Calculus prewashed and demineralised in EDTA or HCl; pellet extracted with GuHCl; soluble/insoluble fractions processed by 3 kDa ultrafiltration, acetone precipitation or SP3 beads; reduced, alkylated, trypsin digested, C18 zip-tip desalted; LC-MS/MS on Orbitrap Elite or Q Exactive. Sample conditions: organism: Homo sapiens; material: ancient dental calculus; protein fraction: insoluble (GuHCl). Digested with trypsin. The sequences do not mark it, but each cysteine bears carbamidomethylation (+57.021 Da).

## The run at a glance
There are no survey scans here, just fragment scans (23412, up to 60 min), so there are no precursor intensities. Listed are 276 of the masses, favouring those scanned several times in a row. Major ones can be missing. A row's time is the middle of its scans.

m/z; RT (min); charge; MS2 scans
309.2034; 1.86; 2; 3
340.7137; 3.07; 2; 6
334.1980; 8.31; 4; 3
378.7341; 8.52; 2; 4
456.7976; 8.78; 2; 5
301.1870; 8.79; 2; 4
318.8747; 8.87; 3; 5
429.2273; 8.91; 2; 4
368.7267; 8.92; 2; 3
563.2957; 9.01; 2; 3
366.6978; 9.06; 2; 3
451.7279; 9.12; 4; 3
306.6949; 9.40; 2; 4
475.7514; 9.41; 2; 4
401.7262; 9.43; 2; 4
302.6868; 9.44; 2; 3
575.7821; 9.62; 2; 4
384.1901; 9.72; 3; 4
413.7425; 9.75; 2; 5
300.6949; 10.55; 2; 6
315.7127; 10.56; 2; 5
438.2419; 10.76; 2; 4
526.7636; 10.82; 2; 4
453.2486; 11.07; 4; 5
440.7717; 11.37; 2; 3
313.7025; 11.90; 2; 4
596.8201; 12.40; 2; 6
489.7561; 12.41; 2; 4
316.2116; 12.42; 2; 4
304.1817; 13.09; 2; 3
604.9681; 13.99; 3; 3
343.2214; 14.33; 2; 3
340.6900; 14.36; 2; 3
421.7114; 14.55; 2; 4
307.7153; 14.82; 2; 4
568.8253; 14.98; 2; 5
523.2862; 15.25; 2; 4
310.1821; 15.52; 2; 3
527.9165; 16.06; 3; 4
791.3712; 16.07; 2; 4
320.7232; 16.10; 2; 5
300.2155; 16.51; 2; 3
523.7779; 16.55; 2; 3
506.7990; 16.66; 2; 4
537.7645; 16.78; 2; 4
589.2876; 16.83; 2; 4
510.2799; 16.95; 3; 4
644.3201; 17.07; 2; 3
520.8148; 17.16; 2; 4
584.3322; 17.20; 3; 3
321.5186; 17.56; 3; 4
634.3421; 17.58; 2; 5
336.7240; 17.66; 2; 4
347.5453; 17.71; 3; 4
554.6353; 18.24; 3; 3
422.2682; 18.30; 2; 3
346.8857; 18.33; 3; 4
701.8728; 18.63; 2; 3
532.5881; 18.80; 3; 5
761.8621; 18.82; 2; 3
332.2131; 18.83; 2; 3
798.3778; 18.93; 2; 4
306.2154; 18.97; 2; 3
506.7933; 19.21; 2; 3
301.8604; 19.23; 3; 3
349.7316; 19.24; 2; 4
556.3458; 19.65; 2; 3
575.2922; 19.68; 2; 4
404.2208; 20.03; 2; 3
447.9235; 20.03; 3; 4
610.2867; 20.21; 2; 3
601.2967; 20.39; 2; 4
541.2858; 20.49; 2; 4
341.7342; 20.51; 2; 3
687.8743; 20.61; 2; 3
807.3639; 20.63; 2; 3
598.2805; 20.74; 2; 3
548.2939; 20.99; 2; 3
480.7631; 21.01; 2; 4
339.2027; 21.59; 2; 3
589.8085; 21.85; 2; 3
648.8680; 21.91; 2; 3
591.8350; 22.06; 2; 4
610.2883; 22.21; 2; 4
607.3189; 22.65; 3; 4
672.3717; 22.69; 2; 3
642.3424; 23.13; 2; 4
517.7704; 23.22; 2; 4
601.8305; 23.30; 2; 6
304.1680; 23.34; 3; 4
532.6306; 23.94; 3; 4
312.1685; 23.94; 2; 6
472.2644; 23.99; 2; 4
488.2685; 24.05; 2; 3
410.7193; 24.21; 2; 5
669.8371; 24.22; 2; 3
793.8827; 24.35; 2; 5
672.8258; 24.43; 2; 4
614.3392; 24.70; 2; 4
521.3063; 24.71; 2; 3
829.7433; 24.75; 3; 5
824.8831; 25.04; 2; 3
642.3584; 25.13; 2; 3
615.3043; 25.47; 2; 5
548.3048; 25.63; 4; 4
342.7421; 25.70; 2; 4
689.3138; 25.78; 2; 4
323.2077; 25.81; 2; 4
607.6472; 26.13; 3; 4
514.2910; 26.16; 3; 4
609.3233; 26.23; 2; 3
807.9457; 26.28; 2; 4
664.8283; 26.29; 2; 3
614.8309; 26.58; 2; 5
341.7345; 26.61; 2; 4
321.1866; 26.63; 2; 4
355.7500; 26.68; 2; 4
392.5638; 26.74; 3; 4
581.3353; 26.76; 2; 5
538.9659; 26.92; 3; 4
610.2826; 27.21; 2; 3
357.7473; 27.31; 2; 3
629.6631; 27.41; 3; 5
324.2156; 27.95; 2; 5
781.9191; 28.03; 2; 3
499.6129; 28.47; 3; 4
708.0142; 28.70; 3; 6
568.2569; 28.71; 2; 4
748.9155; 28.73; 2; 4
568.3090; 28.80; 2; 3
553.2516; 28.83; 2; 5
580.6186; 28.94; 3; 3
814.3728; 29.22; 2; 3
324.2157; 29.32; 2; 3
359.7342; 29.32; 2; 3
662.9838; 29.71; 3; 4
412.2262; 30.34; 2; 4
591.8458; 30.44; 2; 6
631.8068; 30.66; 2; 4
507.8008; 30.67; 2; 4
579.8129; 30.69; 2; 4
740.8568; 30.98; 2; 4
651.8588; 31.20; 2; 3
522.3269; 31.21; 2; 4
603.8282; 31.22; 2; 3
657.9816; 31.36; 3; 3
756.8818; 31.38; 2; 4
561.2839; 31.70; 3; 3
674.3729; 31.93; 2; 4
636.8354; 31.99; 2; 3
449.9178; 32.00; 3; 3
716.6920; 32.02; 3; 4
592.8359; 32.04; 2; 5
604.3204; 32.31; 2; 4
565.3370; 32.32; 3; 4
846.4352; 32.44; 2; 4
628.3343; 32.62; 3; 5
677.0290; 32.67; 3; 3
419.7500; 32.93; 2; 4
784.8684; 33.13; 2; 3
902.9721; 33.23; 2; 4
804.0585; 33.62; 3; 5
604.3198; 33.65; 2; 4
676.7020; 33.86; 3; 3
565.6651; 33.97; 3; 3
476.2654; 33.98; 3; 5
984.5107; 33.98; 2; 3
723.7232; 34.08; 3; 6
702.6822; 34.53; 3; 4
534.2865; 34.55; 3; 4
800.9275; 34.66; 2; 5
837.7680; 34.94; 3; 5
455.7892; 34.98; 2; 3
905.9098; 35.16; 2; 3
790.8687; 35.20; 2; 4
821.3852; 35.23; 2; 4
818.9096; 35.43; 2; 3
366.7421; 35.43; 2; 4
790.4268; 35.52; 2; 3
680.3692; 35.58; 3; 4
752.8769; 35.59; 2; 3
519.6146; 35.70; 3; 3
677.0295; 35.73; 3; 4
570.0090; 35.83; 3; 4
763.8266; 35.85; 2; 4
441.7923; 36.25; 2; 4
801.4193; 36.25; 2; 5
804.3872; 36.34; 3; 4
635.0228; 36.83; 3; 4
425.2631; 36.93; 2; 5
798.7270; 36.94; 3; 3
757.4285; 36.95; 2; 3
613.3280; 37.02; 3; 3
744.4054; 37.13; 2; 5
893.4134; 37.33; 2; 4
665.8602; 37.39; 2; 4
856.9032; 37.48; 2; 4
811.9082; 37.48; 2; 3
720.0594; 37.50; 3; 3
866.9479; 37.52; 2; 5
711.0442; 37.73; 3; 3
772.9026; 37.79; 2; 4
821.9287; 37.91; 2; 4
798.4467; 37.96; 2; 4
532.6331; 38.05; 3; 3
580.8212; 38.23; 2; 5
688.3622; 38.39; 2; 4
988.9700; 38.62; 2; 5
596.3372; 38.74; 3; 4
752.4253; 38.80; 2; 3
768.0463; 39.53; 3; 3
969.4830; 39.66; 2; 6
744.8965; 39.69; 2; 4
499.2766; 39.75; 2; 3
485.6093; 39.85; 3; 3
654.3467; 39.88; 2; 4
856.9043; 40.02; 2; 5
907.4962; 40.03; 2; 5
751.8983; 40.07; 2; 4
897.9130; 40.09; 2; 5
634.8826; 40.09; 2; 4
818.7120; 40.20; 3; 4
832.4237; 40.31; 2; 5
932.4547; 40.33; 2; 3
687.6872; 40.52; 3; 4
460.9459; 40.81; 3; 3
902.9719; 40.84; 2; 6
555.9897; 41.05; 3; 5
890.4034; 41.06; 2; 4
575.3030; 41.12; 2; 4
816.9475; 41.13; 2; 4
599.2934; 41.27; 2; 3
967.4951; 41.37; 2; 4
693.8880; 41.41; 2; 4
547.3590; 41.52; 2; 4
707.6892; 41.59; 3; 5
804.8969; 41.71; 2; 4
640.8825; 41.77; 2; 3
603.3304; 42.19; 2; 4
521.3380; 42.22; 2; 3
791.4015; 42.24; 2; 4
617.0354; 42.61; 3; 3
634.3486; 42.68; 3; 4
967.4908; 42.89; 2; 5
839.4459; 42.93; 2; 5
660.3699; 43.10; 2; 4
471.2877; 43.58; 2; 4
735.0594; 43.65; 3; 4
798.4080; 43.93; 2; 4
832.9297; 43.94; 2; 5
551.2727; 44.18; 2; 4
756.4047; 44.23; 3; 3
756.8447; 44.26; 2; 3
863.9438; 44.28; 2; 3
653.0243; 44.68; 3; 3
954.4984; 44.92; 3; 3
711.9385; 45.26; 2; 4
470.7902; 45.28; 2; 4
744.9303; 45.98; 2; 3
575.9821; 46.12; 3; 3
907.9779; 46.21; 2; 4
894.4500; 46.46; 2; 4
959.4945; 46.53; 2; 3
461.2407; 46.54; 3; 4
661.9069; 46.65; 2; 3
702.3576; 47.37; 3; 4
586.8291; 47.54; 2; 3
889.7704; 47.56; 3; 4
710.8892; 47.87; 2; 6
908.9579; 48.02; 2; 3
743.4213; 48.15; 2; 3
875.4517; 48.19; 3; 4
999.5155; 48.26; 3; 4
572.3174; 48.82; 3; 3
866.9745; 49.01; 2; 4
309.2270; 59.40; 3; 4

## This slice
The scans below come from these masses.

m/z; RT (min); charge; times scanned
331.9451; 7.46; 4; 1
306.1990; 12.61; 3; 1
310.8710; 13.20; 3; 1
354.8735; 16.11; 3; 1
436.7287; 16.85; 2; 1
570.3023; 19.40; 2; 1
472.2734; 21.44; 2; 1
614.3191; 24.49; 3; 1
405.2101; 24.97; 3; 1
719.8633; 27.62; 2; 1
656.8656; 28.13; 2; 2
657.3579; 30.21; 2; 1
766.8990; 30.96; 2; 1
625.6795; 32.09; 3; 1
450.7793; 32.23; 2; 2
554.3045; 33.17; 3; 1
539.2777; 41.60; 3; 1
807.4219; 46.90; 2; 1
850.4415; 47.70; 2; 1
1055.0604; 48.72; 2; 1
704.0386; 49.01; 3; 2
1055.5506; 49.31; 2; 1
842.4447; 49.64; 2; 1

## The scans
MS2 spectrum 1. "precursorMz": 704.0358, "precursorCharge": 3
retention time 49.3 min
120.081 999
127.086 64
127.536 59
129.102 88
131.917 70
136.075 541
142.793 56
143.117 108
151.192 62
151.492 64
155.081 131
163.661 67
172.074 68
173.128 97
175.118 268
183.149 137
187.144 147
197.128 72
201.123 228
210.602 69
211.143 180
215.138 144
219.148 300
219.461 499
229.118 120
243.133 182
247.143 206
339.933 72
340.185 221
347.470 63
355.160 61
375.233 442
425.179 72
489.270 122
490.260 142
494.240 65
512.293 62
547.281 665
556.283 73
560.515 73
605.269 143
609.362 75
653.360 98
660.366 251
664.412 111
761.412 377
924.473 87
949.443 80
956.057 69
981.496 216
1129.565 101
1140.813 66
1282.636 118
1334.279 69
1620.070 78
Suggested sequence: FVIEPLEPGFGYTLGN[+0.9840]SLR
Confidence: uncertain
Could also be: FVLEPLEPGFGYTLGN[+0.9840]SLR (uncertain)
Mass alone cannot separate the I and L versions.
Fragment assignments, assuming the first: imm. F at 120.081 | y5 at 547.281 | imm. Y at 136.075 | y3 at 375.233 | y7 at 761.412 | a2 at 219.148 | y1 at 175.118 | y6 at 660.366 | internal-SL at 201.123 | internal-IEP at 340.185 | y9 at 981.496 | b2 at 247.143 | internal-IE at 243.133 | internal-PL at 211.143 | internal-TL-CO at 187.144 | internal-TL at 215.138 | y4 at 490.260 | internal-PL-CO at 183.149 | internal-PG at 155.081 | b4 at 489.270 | y12 at 1282.636 | internal-SL-CO at 173.128 | y8 at 924.473 | internal-GFGY at 425.179 | internal-TL-H2O at 197.128 | internal-PG-CO at 127.086

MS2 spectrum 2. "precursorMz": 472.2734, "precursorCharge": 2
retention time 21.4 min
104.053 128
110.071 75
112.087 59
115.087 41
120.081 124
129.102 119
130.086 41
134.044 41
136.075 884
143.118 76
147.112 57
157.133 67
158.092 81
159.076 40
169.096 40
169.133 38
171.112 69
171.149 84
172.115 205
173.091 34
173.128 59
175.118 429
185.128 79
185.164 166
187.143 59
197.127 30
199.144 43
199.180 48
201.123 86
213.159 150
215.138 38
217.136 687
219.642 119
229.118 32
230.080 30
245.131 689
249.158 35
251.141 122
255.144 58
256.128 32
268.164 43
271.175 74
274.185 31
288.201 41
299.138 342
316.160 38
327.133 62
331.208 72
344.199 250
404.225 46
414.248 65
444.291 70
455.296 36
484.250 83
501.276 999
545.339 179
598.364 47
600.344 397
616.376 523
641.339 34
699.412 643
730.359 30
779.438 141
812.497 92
Suggested sequence: MLVVPASAR
Confidence: secure
Could also be: none close
Fragment assignments: y5 at 501.276 | b2 at 245.131 | a2 at 217.136 | y7 at 699.412 | y1 at 175.118 | y6 at 600.344 | b3 at 344.199 | internal-LV-CO at 185.164 | internal-LV at 213.159 | imm. M at 104.053 | y5(2+) at 251.141 | y8 at 812.497 | internal-VV-CO at 171.149 | y5-NH3 at 484.250 | y1-NH3 at 158.092 | imm. R-NH3 at 112.087 | y4 at 404.225 | internal-VPA at 268.164 | internal-VV at 199.144 | internal-PA at 169.096 | internal-AS at 159.076 | y3-NH3 at 316.160 | internal-VP-CO at 169.133 | internal-PAS at 256.128 | internal-VP at 197.127

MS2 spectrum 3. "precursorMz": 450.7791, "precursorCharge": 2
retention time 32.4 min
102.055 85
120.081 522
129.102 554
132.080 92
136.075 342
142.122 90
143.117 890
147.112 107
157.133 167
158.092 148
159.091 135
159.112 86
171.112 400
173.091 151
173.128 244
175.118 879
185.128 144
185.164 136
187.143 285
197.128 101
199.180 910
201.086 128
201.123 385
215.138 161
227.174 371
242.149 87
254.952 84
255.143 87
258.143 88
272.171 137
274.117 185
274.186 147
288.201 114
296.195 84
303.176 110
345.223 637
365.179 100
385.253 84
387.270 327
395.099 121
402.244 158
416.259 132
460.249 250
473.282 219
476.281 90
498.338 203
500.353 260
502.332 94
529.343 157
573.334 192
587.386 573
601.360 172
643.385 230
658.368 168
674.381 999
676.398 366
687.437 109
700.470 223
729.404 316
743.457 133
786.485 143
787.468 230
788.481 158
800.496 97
Suggested sequence: LLTIN[+0.9840]GIR
Confidence: probable
Could also be: none close
Fragment assignments: y6 at 674.381 | a2 at 199.180 | y1 at 175.118 | y3 at 345.223 | b2 at 227.174 | y4 at 460.249 | y7 at 787.468 | y5 at 573.334 | y1-NH3 at 158.092 | y2 at 288.201

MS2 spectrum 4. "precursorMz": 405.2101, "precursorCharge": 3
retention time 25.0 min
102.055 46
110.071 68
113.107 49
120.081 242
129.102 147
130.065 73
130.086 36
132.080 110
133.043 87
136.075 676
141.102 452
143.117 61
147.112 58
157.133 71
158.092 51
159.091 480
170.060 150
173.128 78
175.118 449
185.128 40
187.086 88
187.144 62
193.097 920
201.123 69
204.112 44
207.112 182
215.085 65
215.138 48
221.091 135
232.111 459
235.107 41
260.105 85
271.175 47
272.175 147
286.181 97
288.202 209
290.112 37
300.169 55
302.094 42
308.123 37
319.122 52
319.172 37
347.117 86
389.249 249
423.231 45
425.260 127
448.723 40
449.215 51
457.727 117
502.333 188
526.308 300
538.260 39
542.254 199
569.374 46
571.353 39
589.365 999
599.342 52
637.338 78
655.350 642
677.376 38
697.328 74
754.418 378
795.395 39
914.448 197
Suggested sequence: IWCVETHIR
Confidence: secure
Could also be: none close
Fragment assignments: y5 at 655.350 | imm. W at 159.091 | y1 at 175.118 | y6 at 754.418 | y4 at 526.308 | y2 at 288.202 | y8-NH3(2+) at 542.254 | y7 at 914.448 | a2 at 272.175 | y3 at 425.260 | y7(2+) at 457.727 | imm. C(cam) at 133.043 | y5-H2O at 637.338 | imm. H at 110.071 | b2 at 300.169 | y7-NH3(2+) at 449.215 | y1-NH3 at 158.092 | y2-NH3 at 271.175 | imm. E at 102.055 | y7-H2O(2+) at 448.723 | y5-H2O(2+) at 319.172

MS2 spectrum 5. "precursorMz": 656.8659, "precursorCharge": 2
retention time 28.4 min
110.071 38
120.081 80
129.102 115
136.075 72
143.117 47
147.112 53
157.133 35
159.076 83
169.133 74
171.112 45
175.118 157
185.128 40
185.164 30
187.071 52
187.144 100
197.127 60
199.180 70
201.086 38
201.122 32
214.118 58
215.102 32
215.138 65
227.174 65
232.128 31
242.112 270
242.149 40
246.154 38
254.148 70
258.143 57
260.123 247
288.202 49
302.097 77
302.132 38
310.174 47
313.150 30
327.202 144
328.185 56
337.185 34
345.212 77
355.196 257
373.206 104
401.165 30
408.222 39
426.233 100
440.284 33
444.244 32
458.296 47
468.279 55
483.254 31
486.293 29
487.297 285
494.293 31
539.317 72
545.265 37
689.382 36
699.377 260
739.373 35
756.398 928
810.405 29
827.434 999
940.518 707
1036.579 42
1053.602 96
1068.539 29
Suggested sequence: TGTILAGPDIQAR
Confidence: secure
Could also be: none close
Fragment assignments: y8 at 827.434 | y7 at 756.398 | y9 at 940.518 | y4 at 487.297 | b3-H2O at 242.112 | y6 at 699.377 | b4-H2O at 355.196 | b3 at 260.123 | y1 at 175.118 | b4 at 373.206 | internal-TI-CO at 187.144 | y10 at 1053.602 | b2 at 159.076 | a4 at 345.212 | b6-H2O at 539.317 | internal-IL-CO at 199.180 | internal-IL at 227.174 | internal-TI at 215.138 | internal-TI-H2O at 197.127 | b5-H2O at 468.279 | a5 at 458.296 | y10-NH3 at 1036.579 | internal-LA at 185.128 | internal-IQ at 242.149 | y2 at 246.154 | y7-NH3 at 739.373 | internal-LA-CO at 157.133 | a3 at 232.128 | y8-NH3 at 810.405 | b5 at 486.293

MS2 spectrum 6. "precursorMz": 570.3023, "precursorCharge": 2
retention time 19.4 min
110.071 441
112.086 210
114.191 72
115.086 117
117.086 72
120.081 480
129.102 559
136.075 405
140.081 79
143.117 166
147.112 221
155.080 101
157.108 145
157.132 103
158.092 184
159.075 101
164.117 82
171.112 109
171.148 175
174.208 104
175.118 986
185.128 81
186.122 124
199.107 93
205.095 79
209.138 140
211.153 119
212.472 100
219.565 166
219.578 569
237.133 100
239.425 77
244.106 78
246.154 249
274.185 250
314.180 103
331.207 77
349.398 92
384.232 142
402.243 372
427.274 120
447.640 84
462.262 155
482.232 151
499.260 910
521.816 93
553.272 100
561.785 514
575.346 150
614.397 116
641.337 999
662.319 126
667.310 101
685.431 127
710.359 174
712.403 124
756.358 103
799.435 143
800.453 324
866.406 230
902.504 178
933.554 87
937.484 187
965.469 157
Suggested sequence: RVQN[+0.9840]YFGVR
Confidence: secure
Could also be: none close
Fragment assignments: y5 at 641.337 | y1 at 175.118 | b4 at 499.260 | precursor-NH3(2+) at 561.785 | imm. F at 120.081 | imm. Y at 136.075 | y2 at 274.185 | b7 at 866.406 | imm. R-NH3 at 112.086 | a8 at 937.484 | y1-NH3 at 158.092 | b8 at 965.469 | b4-NH3 at 482.232 | y1-H2O at 157.108 | b3 at 384.232 | b5 at 662.319 | y3-NH3 at 314.180 | y6 at 756.358 | internal-FG at 205.095 | y3 at 331.207

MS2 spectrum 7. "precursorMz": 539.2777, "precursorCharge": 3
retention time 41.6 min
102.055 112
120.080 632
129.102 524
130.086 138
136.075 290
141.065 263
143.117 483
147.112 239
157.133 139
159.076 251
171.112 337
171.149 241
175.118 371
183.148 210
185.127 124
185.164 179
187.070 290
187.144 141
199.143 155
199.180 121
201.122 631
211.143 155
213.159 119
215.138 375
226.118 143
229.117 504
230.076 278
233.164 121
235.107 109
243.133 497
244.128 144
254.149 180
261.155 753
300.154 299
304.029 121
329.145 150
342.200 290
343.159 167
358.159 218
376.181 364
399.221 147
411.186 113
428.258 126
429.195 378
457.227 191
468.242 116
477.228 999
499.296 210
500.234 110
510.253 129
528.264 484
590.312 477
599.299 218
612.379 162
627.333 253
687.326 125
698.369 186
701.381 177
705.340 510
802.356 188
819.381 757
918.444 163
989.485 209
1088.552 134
Suggested sequence: ADLEVVAVNDLTDNK
Confidence: uncertain
Could also be: ADIEVVAVNDLTDNK (uncertain)
Mass alone cannot separate the I and L versions.
Fragment assignments, assuming the first: y4 at 477.228 | y7 at 819.381 | y2 at 261.155 | internal-DL-CO at 201.122 | y1-H2O at 129.102 | y6 at 705.340 | internal-DL at 229.117 | internal-LE at 243.133 | b5 at 528.264 | internal-VA-CO at 143.117 | y5 at 590.312 | b4 at 429.195 | internal-LT at 215.138 | y3 at 376.181 | internal-VA at 171.112 | b3 at 300.154 | b2 at 187.070 | internal-LEV at 342.200 | internal-ND at 230.076 | b6 at 627.333 | a2 at 159.076 | internal-VV-CO at 171.149 | y1 at 147.112 | internal-DLE at 358.159 | y9 at 989.485 | internal-DLEV at 457.227 | y7-NH3 at 802.356 | b7 at 698.369 | internal-NDL at 343.159 | y8 at 918.444 | internal-VV at 199.143 | internal-VND at 329.145 | internal-EVVA at 399.221 | y2-NH3 at 244.128 | internal-LT-CO at 187.144 | y1-NH3 at 130.086 | y10 at 1088.552 | b5-H2O at 510.253 | y6-H2O at 687.326 | b4-H2O at 411.186 | imm. E at 102.055

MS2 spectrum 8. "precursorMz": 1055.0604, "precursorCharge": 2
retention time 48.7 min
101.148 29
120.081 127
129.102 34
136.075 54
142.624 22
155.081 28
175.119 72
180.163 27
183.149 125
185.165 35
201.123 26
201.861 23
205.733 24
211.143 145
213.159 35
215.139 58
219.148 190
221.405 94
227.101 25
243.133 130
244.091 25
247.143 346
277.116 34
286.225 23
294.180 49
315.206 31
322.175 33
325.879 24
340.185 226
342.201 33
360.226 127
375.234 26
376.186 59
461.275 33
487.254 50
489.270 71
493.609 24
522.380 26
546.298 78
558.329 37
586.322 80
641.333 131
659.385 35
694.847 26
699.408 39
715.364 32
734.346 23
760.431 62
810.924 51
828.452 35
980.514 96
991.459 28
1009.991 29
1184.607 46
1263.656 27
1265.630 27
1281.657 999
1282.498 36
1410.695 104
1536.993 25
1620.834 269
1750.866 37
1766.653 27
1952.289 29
Suggested sequence: FVIEPLEPGFGYTLGNSLR
Confidence: uncertain
Could also be: FVLEPLEPGFGYTLGNSLR (uncertain)
Mass alone cannot separate the I and L versions.
Fragment assignments, assuming the first: y12 at 1281.657 | b2 at 247.143 | b15 at 1620.834 | internal-IEP at 340.185 | a2 at 219.148 | internal-PL at 211.143 | y12(2+) at 641.333 | internal-IE at 243.133 | b3 at 360.226 | imm. F at 120.081 | internal-PL-CO at 183.149 | y13 at 1410.695 | y9 at 980.514 | b5 at 586.322 | y5 at 546.298 | y1 at 175.119 | b4 at 489.270 | y7 at 760.431 | internal-TL at 215.139 | imm. Y at 136.075 | y15(2+) at 810.924 | y11 at 1184.607 | b6 at 699.408 | a5 at 558.329 | b7 at 828.452 | internal-VI at 213.159 | internal-VI-CO at 185.165 | y6 at 659.385 | internal-IEP-H2O at 322.175 | a4 at 461.275 | internal-VIE at 342.201 | internal-PG at 155.081 | y12-H2O at 1263.656 | internal-SL at 201.123 | y3 at 375.234 | internal-EP at 227.101

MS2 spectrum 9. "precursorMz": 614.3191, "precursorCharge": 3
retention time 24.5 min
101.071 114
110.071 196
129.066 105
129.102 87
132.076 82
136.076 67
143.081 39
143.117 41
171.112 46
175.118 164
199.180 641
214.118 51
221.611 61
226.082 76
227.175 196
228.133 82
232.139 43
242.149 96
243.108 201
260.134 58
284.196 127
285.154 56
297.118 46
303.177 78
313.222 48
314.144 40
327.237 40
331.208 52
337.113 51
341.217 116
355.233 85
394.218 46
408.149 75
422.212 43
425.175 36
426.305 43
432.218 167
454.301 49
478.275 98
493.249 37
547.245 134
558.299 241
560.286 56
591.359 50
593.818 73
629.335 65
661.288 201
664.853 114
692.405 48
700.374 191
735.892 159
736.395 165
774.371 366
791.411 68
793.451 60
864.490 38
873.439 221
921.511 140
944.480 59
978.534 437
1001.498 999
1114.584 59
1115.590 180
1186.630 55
Suggested sequence: GANQAAAAAHGGATTLFVGR
Confidence: secure
Could also be: none close
Fragment assignments: y10 at 978.534 | y11(2+) at 558.299 | b3 at 243.108 | imm. H at 110.071 | y15(2+) at 700.374 | y11 at 1115.590 | y16(2+) isotope at 736.395 | y1 at 175.118 | y16(2+) at 735.892 | y9 at 921.511 | y14(2+) at 664.853 | a2 at 101.071 | b2 at 129.066 | y4 at 478.275 | b3-NH3 at 226.082 | y12(2+) at 593.818 | y17-NH3(2+) at 791.411 | y13(2+) at 629.335 | y7 at 793.451 | internal-AAAA at 285.154 | y12 at 1186.630 | y3 at 331.208 | internal-AAA at 214.118 | y5 at 591.359 | y6 at 692.405 | y2 at 232.139 | internal-ANQ at 314.144 | y8 at 864.490 | b5-NH3 at 425.175
Probably co-isolated: IIGAVLNDEQR, charge 2, m/z 614.34; its peaks: b2 at 227.175 | b3 at 284.196 | y2 at 303.177 | b4 at 355.233 | y3 at 432.218 | b5 at 454.301 | y4 at 547.245 | y5 at 661.288 | y6 at 774.371 | y7 at 873.439 | y8 at 944.480 | y9 at 1001.498 | y10 at 1114.584

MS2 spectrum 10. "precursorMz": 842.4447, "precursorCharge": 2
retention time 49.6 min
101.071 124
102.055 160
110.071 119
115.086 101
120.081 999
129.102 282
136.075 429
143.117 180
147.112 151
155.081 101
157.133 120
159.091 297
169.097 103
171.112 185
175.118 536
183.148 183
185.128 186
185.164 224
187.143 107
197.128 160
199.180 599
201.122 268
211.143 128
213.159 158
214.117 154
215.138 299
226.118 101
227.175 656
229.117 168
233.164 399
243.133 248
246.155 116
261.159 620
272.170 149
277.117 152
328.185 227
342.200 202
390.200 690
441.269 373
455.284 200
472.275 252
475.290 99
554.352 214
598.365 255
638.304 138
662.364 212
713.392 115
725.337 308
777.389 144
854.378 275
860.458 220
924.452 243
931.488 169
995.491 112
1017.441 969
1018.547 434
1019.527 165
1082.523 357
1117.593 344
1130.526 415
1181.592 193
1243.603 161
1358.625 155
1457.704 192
Suggested sequence: LIVDLIYESGFAGMR
Confidence: secure
Could also be: none close
Fragment assignments: imm. F at 120.081 | y9 at 1017.441 | b2 at 227.175 | a2 at 199.180 | y1 at 175.118 | imm. Y at 136.075 | y10 at 1130.526 | b4 at 441.269 | y7 at 725.337 | y8 at 854.378 | internal-IVD at 328.185 | b5 at 554.352 | internal-DLI at 342.200 | y13 at 1457.704 | y11 at 1243.603 | imm. E at 102.055 | y12 at 1358.625 | y14-NH3(2+) at 777.389 | y6 at 638.304

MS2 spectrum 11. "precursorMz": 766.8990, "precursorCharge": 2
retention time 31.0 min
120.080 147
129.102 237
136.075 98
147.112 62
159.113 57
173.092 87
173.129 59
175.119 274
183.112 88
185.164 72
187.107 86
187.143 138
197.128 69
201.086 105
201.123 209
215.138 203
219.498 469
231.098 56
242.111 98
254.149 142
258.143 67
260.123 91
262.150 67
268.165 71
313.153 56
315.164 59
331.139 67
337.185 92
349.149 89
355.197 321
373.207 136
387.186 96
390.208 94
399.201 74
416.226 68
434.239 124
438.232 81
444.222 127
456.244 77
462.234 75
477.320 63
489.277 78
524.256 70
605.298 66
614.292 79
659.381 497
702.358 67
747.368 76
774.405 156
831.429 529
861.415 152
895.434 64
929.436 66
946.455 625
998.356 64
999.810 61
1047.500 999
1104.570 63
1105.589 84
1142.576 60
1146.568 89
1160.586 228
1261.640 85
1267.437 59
Suggested sequence: LSATLTDGDGLVQSR
Confidence: secure
Could also be: none close
Fragment assignments: y10 at 1047.500 | y9 at 946.455 | y8 at 831.429 | y6 at 659.381 | b4-H2O at 355.197 | y1 at 175.119 | y11 at 1160.586 | b2 at 201.123 | internal-TL at 215.138 | y7 at 774.405 | b3-H2O at 254.149 | internal-TL-CO at 187.143 | b4 at 373.207 | internal-SAT-H2O at 242.111 | internal-LTDG at 387.186 | y3 at 390.208 | internal-SAT at 260.123 | b2-H2O at 183.112 | internal-AT at 173.092 | y12 at 1261.640 | y4 at 489.277 | y10(2+) at 524.256 | internal-TL-H2O at 197.128 | y2 at 262.150 | b7 at 702.358 | y9-NH3 at 929.436 | y11-H2O at 1142.576 | internal-VQS at 315.164 | a2 at 173.129

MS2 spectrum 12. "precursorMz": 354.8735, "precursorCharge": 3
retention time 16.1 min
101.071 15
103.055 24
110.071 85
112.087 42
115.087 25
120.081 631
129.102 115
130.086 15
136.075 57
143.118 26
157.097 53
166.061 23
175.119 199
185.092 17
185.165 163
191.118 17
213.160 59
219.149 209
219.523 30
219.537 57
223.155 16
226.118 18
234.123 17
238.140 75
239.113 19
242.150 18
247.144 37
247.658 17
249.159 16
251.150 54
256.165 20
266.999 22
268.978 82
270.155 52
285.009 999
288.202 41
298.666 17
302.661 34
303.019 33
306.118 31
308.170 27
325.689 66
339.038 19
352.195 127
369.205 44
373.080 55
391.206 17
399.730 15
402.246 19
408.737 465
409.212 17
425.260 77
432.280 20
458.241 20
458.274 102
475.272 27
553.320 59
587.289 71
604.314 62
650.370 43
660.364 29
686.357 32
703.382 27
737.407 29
Suggested sequence: FVLVEGSRR
Confidence: secure
Could also be: none close
Fragment assignments: imm. F at 120.081 | y7(2+) at 408.737 | a2 at 219.149 | y1 at 175.119 | internal-VL-CO at 185.165 | y6(2+) at 352.195 | y8(2+) at 458.274 | y4(2+) at 238.140 | y5-NH3 at 587.289 | y5 at 604.314 | internal-VL at 213.160 | imm. R-NH3 at 112.087 | b2 at 247.144 | y5(2+) at 302.661 | y6-NH3 at 686.357 | y4 at 475.272 | y6 at 703.382 | y4-NH3 at 458.241 | y7-H2O(2+) at 399.730
Probably co-isolated: IHTGLGVSPQHLR, charge 4, m/z 354.45; its peaks: b2 at 251.150 | y2 at 288.202 | y3 at 425.260 | y4 at 553.320 | y5 at 650.370 | y6 at 737.407

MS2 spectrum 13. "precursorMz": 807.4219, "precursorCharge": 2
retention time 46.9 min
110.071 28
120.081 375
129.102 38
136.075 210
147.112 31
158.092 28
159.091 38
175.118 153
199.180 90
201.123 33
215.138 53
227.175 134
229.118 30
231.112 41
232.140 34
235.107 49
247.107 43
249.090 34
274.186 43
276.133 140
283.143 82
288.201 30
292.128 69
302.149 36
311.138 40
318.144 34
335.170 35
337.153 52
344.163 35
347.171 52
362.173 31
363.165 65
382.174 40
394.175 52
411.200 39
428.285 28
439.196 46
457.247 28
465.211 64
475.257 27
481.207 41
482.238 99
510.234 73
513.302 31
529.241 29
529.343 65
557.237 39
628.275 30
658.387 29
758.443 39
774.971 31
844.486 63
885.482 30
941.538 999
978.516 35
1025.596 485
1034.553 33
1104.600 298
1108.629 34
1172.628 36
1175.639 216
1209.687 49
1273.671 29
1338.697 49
Suggested sequence: GAFYAYPSIEGLIGR
Confidence: secure
Could also be: none close
Fragment assignments: y9 at 941.538 | imm. F at 120.081 | y10 at 1104.600 | y11 at 1175.639 | imm. Y at 136.075 | y1 at 175.118 | b3 at 276.133 | internal-LI at 227.175 | a5 at 482.238 | internal-LI-CO at 199.180 | internal-FY-CO at 283.143 | b5 at 510.234 | y8 at 844.486 | internal-YA at 235.107 | y12 at 1338.697 | b4 at 439.196 | internal-AFY at 382.174 | internal-FY at 311.138 | a4 at 411.200 | y2 at 232.140 | internal-SI at 201.123 | y1-NH3 at 158.092

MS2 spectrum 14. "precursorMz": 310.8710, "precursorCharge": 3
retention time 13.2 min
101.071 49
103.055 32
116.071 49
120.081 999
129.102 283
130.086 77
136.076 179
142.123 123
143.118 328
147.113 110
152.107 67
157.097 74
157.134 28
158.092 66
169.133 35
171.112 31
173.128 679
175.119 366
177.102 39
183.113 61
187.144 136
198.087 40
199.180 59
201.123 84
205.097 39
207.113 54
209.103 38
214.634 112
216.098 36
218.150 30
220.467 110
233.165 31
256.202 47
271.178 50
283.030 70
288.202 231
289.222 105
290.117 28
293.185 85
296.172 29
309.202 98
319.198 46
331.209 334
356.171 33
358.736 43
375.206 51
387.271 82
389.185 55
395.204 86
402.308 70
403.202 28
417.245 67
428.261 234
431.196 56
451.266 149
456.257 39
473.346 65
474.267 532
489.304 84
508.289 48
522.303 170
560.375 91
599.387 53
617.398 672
Suggested sequence: LTVGSALK[+14.0157]K
Confidence: probable
Could also be: none close
Fragment assignments: y6 at 617.398 | y1-H2O at 129.102 | a2 at 187.144 | y1 at 147.113 | y2 at 289.222 | y6(2+) at 309.202 | y5 at 560.375 | y1-NH3 at 130.086 | y3 at 402.308 | y4 at 473.346 | y6-H2O at 599.387 | y7(2+) at 358.736

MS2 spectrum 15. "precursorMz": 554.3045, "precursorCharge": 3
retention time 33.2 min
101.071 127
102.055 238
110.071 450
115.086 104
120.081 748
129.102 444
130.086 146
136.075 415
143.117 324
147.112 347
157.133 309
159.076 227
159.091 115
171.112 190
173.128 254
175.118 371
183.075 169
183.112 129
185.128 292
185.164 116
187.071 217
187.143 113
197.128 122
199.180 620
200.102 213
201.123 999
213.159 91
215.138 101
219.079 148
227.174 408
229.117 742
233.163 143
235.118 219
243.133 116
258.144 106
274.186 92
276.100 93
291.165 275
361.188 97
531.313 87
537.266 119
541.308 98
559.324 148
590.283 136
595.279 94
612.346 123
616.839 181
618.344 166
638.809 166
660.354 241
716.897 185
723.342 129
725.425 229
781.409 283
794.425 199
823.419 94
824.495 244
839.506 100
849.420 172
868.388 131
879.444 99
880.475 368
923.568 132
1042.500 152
Suggested sequence: VELSN[+0.9840]GHVVLAHISGK
Confidence: secure
Could also be: none close
Fragment assignments: a2 at 201.123 | b2 at 229.117 | imm. H at 110.071 | y1-H2O at 129.102 | y1 at 147.112 | y15(2+) at 781.409 | y3 at 291.165 | y8 at 824.495 | y13(2+) at 660.354 | imm. E at 102.055 | y7 at 725.425 | y14(2+) at 716.897 | y12(2+) at 616.839 | y11(2+) at 559.324 | y1-NH3 at 130.086 | y9 at 923.568 | y6 at 612.346 | internal-ISG at 258.144 | y5 at 541.308

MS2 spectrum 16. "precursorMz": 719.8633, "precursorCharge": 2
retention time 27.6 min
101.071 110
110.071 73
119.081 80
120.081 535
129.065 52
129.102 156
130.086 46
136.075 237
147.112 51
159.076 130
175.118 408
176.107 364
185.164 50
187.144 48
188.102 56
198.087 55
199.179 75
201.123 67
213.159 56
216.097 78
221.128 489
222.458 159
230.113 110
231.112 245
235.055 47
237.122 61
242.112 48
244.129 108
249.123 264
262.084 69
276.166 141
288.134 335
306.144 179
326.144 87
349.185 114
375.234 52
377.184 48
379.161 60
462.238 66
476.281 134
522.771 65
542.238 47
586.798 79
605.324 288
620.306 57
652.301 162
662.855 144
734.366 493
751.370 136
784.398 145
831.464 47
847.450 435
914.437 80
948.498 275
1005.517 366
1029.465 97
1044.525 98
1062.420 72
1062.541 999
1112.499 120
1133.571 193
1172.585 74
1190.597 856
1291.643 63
Suggested sequence: FTGAGGTLEETVTR
Confidence: secure
Could also be: none close
Fragment assignments: y10 at 1062.541 | y12 at 1190.597 | imm. F at 120.081 | y6 at 734.366 | a2 at 221.128 | y7 at 847.450 | y1 at 175.118 | y9 at 1005.517 | b3-H2O at 288.134 | y5 at 605.324 | y8 at 948.498 | b2 at 249.123 | b2-H2O at 231.112 | y11 at 1133.571 | b3 at 306.144 | y2 at 276.166 | y4 at 476.281 | internal-TG at 159.076 | a4 at 349.185 | internal-TGA at 230.113 | internal-GA-CO at 101.071 | y10-H2O at 1044.525 | y12-H2O(2+) at 586.798 | internal-GGT at 216.097 | y12-H2O at 1172.585 | internal-TV at 201.123 | y10-H2O(2+) at 522.771 | y13 at 1291.643 | internal-GGT-H2O at 198.087 | y3 at 375.234 | internal-GA at 129.065 | b4 at 377.184

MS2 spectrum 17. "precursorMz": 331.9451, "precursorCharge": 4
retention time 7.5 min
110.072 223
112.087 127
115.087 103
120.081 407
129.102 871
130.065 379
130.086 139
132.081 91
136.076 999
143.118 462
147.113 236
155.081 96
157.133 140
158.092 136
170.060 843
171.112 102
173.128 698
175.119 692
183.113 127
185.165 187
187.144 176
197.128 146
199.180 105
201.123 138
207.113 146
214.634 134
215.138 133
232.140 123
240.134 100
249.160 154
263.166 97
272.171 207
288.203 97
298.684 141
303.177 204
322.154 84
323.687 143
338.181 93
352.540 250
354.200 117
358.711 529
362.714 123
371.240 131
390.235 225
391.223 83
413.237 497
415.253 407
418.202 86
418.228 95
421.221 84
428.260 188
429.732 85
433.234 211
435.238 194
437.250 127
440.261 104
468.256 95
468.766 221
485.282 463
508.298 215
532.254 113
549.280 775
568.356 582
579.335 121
Suggested sequence: AVSLEEKPKAPR
Confidence: probable
Could also be: none close
Fragment assignments: y1 at 175.119 | y5 at 568.356 | a2 at 143.118 | y8-H2O(2+) at 468.766 | y2 at 272.171 | y1-NH3 at 158.092 | imm. R-NH3 at 112.087 | b2 at 171.112 | b3-H2O at 240.134

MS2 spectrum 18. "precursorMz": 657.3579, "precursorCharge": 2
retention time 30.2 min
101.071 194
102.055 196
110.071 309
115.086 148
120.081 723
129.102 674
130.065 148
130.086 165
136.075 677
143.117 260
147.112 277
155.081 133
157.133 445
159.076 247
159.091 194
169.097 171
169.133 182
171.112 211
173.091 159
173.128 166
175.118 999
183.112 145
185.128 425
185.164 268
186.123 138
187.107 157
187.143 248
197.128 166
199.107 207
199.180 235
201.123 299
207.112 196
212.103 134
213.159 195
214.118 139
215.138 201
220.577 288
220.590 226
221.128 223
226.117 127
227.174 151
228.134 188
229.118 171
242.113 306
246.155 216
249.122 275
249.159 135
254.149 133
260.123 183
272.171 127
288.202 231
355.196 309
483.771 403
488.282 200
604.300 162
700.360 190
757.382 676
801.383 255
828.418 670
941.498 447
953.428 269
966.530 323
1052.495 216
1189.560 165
Compared with scan 5, this peptide measures about 0.98 Da heavier. The peaks in common include scan 5's b2, b3, y1 and y2. Moved by the same mass: scan 5's y4 to 488.282, y6 to 700.360, y7 to 757.382, y8 to 828.418, y9 to 941.498.
Suggested sequence: TGTILAGPDIQ[+0.9840]AR
Confidence: secure
Could also be: none close
Fragment assignments: y1 at 175.118 | y7 at 757.382 | y8 at 828.418 | y9 at 941.498 | b4-H2O at 355.196 | b3-H2O at 242.113 | b2 at 159.076 | y2 at 246.155 | y4 at 488.282 | y6 at 700.360 | b3 at 260.123 | internal-AGP at 226.117

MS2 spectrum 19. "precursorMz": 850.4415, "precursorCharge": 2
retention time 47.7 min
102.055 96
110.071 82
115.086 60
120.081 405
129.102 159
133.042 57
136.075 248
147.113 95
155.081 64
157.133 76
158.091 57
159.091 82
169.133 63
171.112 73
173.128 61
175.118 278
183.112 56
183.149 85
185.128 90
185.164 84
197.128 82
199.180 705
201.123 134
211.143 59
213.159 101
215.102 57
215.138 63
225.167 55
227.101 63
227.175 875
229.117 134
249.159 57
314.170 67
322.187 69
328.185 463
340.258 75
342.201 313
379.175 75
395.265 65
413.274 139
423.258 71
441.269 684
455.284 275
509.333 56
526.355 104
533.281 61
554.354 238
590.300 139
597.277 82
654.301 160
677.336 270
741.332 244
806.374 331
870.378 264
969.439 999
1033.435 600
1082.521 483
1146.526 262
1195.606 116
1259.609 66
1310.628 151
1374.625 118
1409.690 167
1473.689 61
Relative to scan 10, the neutral mass is about 15.99 Da heavier. Recurring here: that scan's b2, b4, b5 and y1. Moved by the same mass: that scan's y6 to 654.301, y7 to 741.332, y8 to 870.378, y9 to 1033.435, y10 to 1146.526.
Suggested sequence: LIVDLIYESGFAGM[+15.9949]R
Confidence: secure
Could also be: none close
Fragment assignments: y9-CH4SO at 969.439 | b2 at 227.175 | a2 at 199.180 | b4 at 441.269 | y9 at 1033.435 | y10-CH4SO at 1082.521 | internal-IVD at 328.185 | imm. F at 120.081 | y8-CH4SO at 806.374 | internal-DLI at 342.201 | y1 at 175.118 | y7-CH4SO at 677.336 | y8 at 870.378 | y10 at 1146.526 | imm. Y at 136.075 | y7 at 741.332 | b5 at 554.354 | y6 at 654.301 | y12-CH4SO at 1310.628 | y6-CH4SO at 590.300 | a4 at 413.274 | internal-DL-CO at 201.123 | internal-DL at 229.117 | y12 at 1374.625 | y11-CH4SO at 1195.606 | a5 at 526.355 | internal-IV at 213.159 | imm. E at 102.055 | internal-IV-CO at 185.164 | y5 at 597.277 | y3 at 379.175 | b4-H2O at 423.258 | y11 at 1259.609 | y13 at 1473.689 | y5-CH4SO at 533.281 | y1-NH3 at 158.091 | internal-VD at 215.102

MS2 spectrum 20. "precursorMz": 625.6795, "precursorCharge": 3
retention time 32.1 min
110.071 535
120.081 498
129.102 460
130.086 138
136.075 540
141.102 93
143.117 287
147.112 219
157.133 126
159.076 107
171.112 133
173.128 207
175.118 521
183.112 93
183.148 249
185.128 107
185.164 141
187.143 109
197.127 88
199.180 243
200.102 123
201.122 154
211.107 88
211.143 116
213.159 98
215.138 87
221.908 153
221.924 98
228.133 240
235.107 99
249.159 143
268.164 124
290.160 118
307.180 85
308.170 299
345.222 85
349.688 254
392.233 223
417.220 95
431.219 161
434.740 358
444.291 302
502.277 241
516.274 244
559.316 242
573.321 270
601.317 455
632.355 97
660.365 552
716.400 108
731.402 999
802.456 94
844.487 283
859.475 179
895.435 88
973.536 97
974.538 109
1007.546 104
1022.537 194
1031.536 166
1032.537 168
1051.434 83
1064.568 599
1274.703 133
Suggested sequence: GLHVGHPLGYIATDVVAR
Confidence: secure
Could also be: none close
Fragment assignments: y7 at 731.402 | y10 at 1064.568 | y6 at 660.365 | imm. Y at 136.075 | imm. H at 110.071 | y1 at 175.118 | b6 at 601.317 | b9(2+) at 434.740 | y4 at 444.291 | b3 at 308.170 | a2 at 143.117 | y8 at 844.487 | a6 at 573.321 | b7(2+) at 349.688 | internal-PL-CO at 183.148 | b10(2+) at 516.274 | y5 at 559.316 | b10 isotope at 1032.537 | b10 at 1031.536 | b2 at 171.112 | y12 at 1274.703 | internal-IA-CO at 157.133 | internal-PLG at 268.164 | b3-H2O at 290.160 | internal-PL at 211.143 | internal-IA at 185.128 | y9 at 1007.546 | y3 at 345.222

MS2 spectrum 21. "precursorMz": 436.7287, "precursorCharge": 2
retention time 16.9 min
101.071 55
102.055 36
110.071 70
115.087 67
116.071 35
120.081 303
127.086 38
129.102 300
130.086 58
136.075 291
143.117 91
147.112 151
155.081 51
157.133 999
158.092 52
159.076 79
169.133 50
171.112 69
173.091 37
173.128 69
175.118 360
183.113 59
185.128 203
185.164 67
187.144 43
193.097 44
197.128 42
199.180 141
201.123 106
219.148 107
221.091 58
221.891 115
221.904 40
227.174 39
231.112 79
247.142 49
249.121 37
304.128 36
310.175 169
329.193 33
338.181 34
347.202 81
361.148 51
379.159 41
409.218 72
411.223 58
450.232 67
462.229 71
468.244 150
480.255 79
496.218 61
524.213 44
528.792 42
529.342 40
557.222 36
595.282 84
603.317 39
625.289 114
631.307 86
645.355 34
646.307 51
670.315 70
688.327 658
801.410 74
Suggested sequence: ALGYGTYK
Confidence: secure
Could also be: none close
Fragment assignments: a2 at 157.133 | y6 at 688.327 | y1-H2O at 129.102 | imm. Y at 136.075 | b2 at 185.128 | y2 at 310.175 | y1 at 147.112 | y4 at 468.244 | internal-LG-CO at 143.117 | y5 at 631.307 | internal-GT at 159.076 | y7 at 801.410 | b5 at 462.229 | y6-H2O at 670.315 | internal-LG at 171.112 | y4-H2O at 450.232 | internal-GY at 221.091 | y3 at 411.223 | y1-NH3 at 130.086 | internal-GY-CO at 193.097 | internal-GYGT at 379.159

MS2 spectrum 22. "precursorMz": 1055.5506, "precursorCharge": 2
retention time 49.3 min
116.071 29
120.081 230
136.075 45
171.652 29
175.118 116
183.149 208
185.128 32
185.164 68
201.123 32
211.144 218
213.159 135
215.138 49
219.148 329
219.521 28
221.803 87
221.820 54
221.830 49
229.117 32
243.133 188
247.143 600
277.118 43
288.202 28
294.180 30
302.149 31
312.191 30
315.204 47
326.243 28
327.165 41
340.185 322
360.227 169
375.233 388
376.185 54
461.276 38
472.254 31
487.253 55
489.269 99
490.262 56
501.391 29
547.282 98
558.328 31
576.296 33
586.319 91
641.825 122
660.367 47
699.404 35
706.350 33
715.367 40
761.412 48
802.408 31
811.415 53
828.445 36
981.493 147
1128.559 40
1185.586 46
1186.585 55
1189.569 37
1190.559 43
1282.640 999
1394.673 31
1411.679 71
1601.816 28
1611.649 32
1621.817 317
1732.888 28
Suggested sequence: FVIEPLEPGFGYTLGN[+0.9840]SLR
Confidence: uncertain
Could also be: FVLEPLEPGFGYTLGN[+0.9840]SLR (uncertain)
Mass alone cannot separate the I and L versions.
Fragment assignments, assuming the first: y12 at 1282.640 | b2 at 247.143 | y3 at 375.233 | a2 at 219.148 | internal-IEP at 340.185 | y15 at 1621.817 | imm. F at 120.081 | internal-PL at 211.144 | internal-PL-CO at 183.149 | internal-IE at 243.133 | b3 at 360.227 | y9 at 981.493 | internal-VI at 213.159 | y12(2+) at 641.825 | y1 at 175.118 | b4 at 489.269 | y5 at 547.282 | b5 at 586.319 | y13 at 1411.679 | internal-VI-CO at 185.164 | y4 at 490.262 | y11 isotope at 1186.585 | y15(2+) at 811.415 | internal-TL at 215.138 | y7 at 761.412 | y6 at 660.367 | y11 at 1185.586 | imm. Y at 136.075 | y10 at 1128.559 | a4 at 461.276 | b7 at 828.445 | b6 at 699.404 | y13(2+) at 706.350 | internal-SL at 201.123 | y15-H2O(2+) at 802.408 | a5 at 558.328 | internal-PGF at 302.149 | y4-H2O at 472.254 | y2 at 288.202

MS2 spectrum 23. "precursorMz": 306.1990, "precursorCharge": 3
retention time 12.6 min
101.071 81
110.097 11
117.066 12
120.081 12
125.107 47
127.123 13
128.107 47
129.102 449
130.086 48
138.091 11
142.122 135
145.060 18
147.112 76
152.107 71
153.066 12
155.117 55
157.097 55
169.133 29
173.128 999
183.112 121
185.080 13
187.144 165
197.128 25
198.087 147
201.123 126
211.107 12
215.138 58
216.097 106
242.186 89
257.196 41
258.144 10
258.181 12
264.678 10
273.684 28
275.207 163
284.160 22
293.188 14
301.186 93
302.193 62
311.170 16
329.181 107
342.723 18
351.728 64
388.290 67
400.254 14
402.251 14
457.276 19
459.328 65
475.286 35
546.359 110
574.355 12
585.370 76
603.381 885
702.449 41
Against scan 14, the neutral mass is about 14.02 Da lighter. Recurring here: that scan's y1. Moved by the same mass: that scan's y2 to 275.207, y3 to 388.290, y4 to 459.328, y5 to 546.359, y6 to 603.381.
Suggested sequence: LTVGSALKK
Confidence: secure
Could also be: none close
Fragment assignments: y6 at 603.381 | y1-H2O at 129.102 | a2 at 187.144 | y2 at 275.207 | internal-GSA-H2O at 198.087 | y5 at 546.359 | internal-GSAL at 329.181 | internal-GSA at 216.097 | y1 at 147.112 | y6-H2O at 585.370 | y3 at 388.290 | y4 at 459.328 | y7(2+) at 351.728 | y6(2+) at 302.193 | b2 at 215.138 | y1-NH3 at 130.086 | y7 at 702.449 | y2-H2O at 257.196 | y5(2+) at 273.684 | b2-H2O at 197.128 | y7-H2O(2+) at 342.723 | y6-H2O(2+) at 293.188 | y8(2+) at 402.251 | internal-SALK at 400.254 | y2-NH3 at 258.181 | internal-TVG at 258.144 | y5-H2O(2+) at 264.678

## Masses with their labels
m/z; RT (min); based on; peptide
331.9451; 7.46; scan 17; AVSLEEKPKAPR
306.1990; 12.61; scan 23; LTVGSALKK
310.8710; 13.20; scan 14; LTVGSALK[+14.0157]K
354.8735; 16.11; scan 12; FVLVEGSRR
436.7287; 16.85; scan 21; ALGYGTYK
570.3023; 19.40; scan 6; RVQN[+0.9840]YFGVR
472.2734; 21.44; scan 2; MLVVPASAR
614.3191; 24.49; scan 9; GANQAAAAAHGGATTLFVGR
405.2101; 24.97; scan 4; IWCVETHIR
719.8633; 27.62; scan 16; FTGAGGTLEETVTR
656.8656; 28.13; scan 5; TGTILAGPDIQAR
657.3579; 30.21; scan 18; TGTILAGPDIQ[+0.9840]AR
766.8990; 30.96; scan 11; LSATLTDGDGLVQSR
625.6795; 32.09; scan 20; GLHVGHPLGYIATDVVAR
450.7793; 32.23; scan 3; LLTIN[+0.9840]GIR
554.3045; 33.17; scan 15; VELSN[+0.9840]GHVVLAHISGK
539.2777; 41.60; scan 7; ADLEVVAVNDLTDNK (I or L uncertain)
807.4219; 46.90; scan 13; GAFYAYPSIEGLIGR
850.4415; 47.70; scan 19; LIVDLIYESGFAGM[+15.9949]R
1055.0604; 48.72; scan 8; FVIEPLEPGFGYTLGNSLR (I or L uncertain)
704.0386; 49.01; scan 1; FVIEPLEPGFGYTLGN[+0.9840]SLR (I or L uncertain)
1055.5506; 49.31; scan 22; FVIEPLEPGFGYTLGN[+0.9840]SLR (I or L uncertain)
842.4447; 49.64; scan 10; LIVDLIYESGFAGMR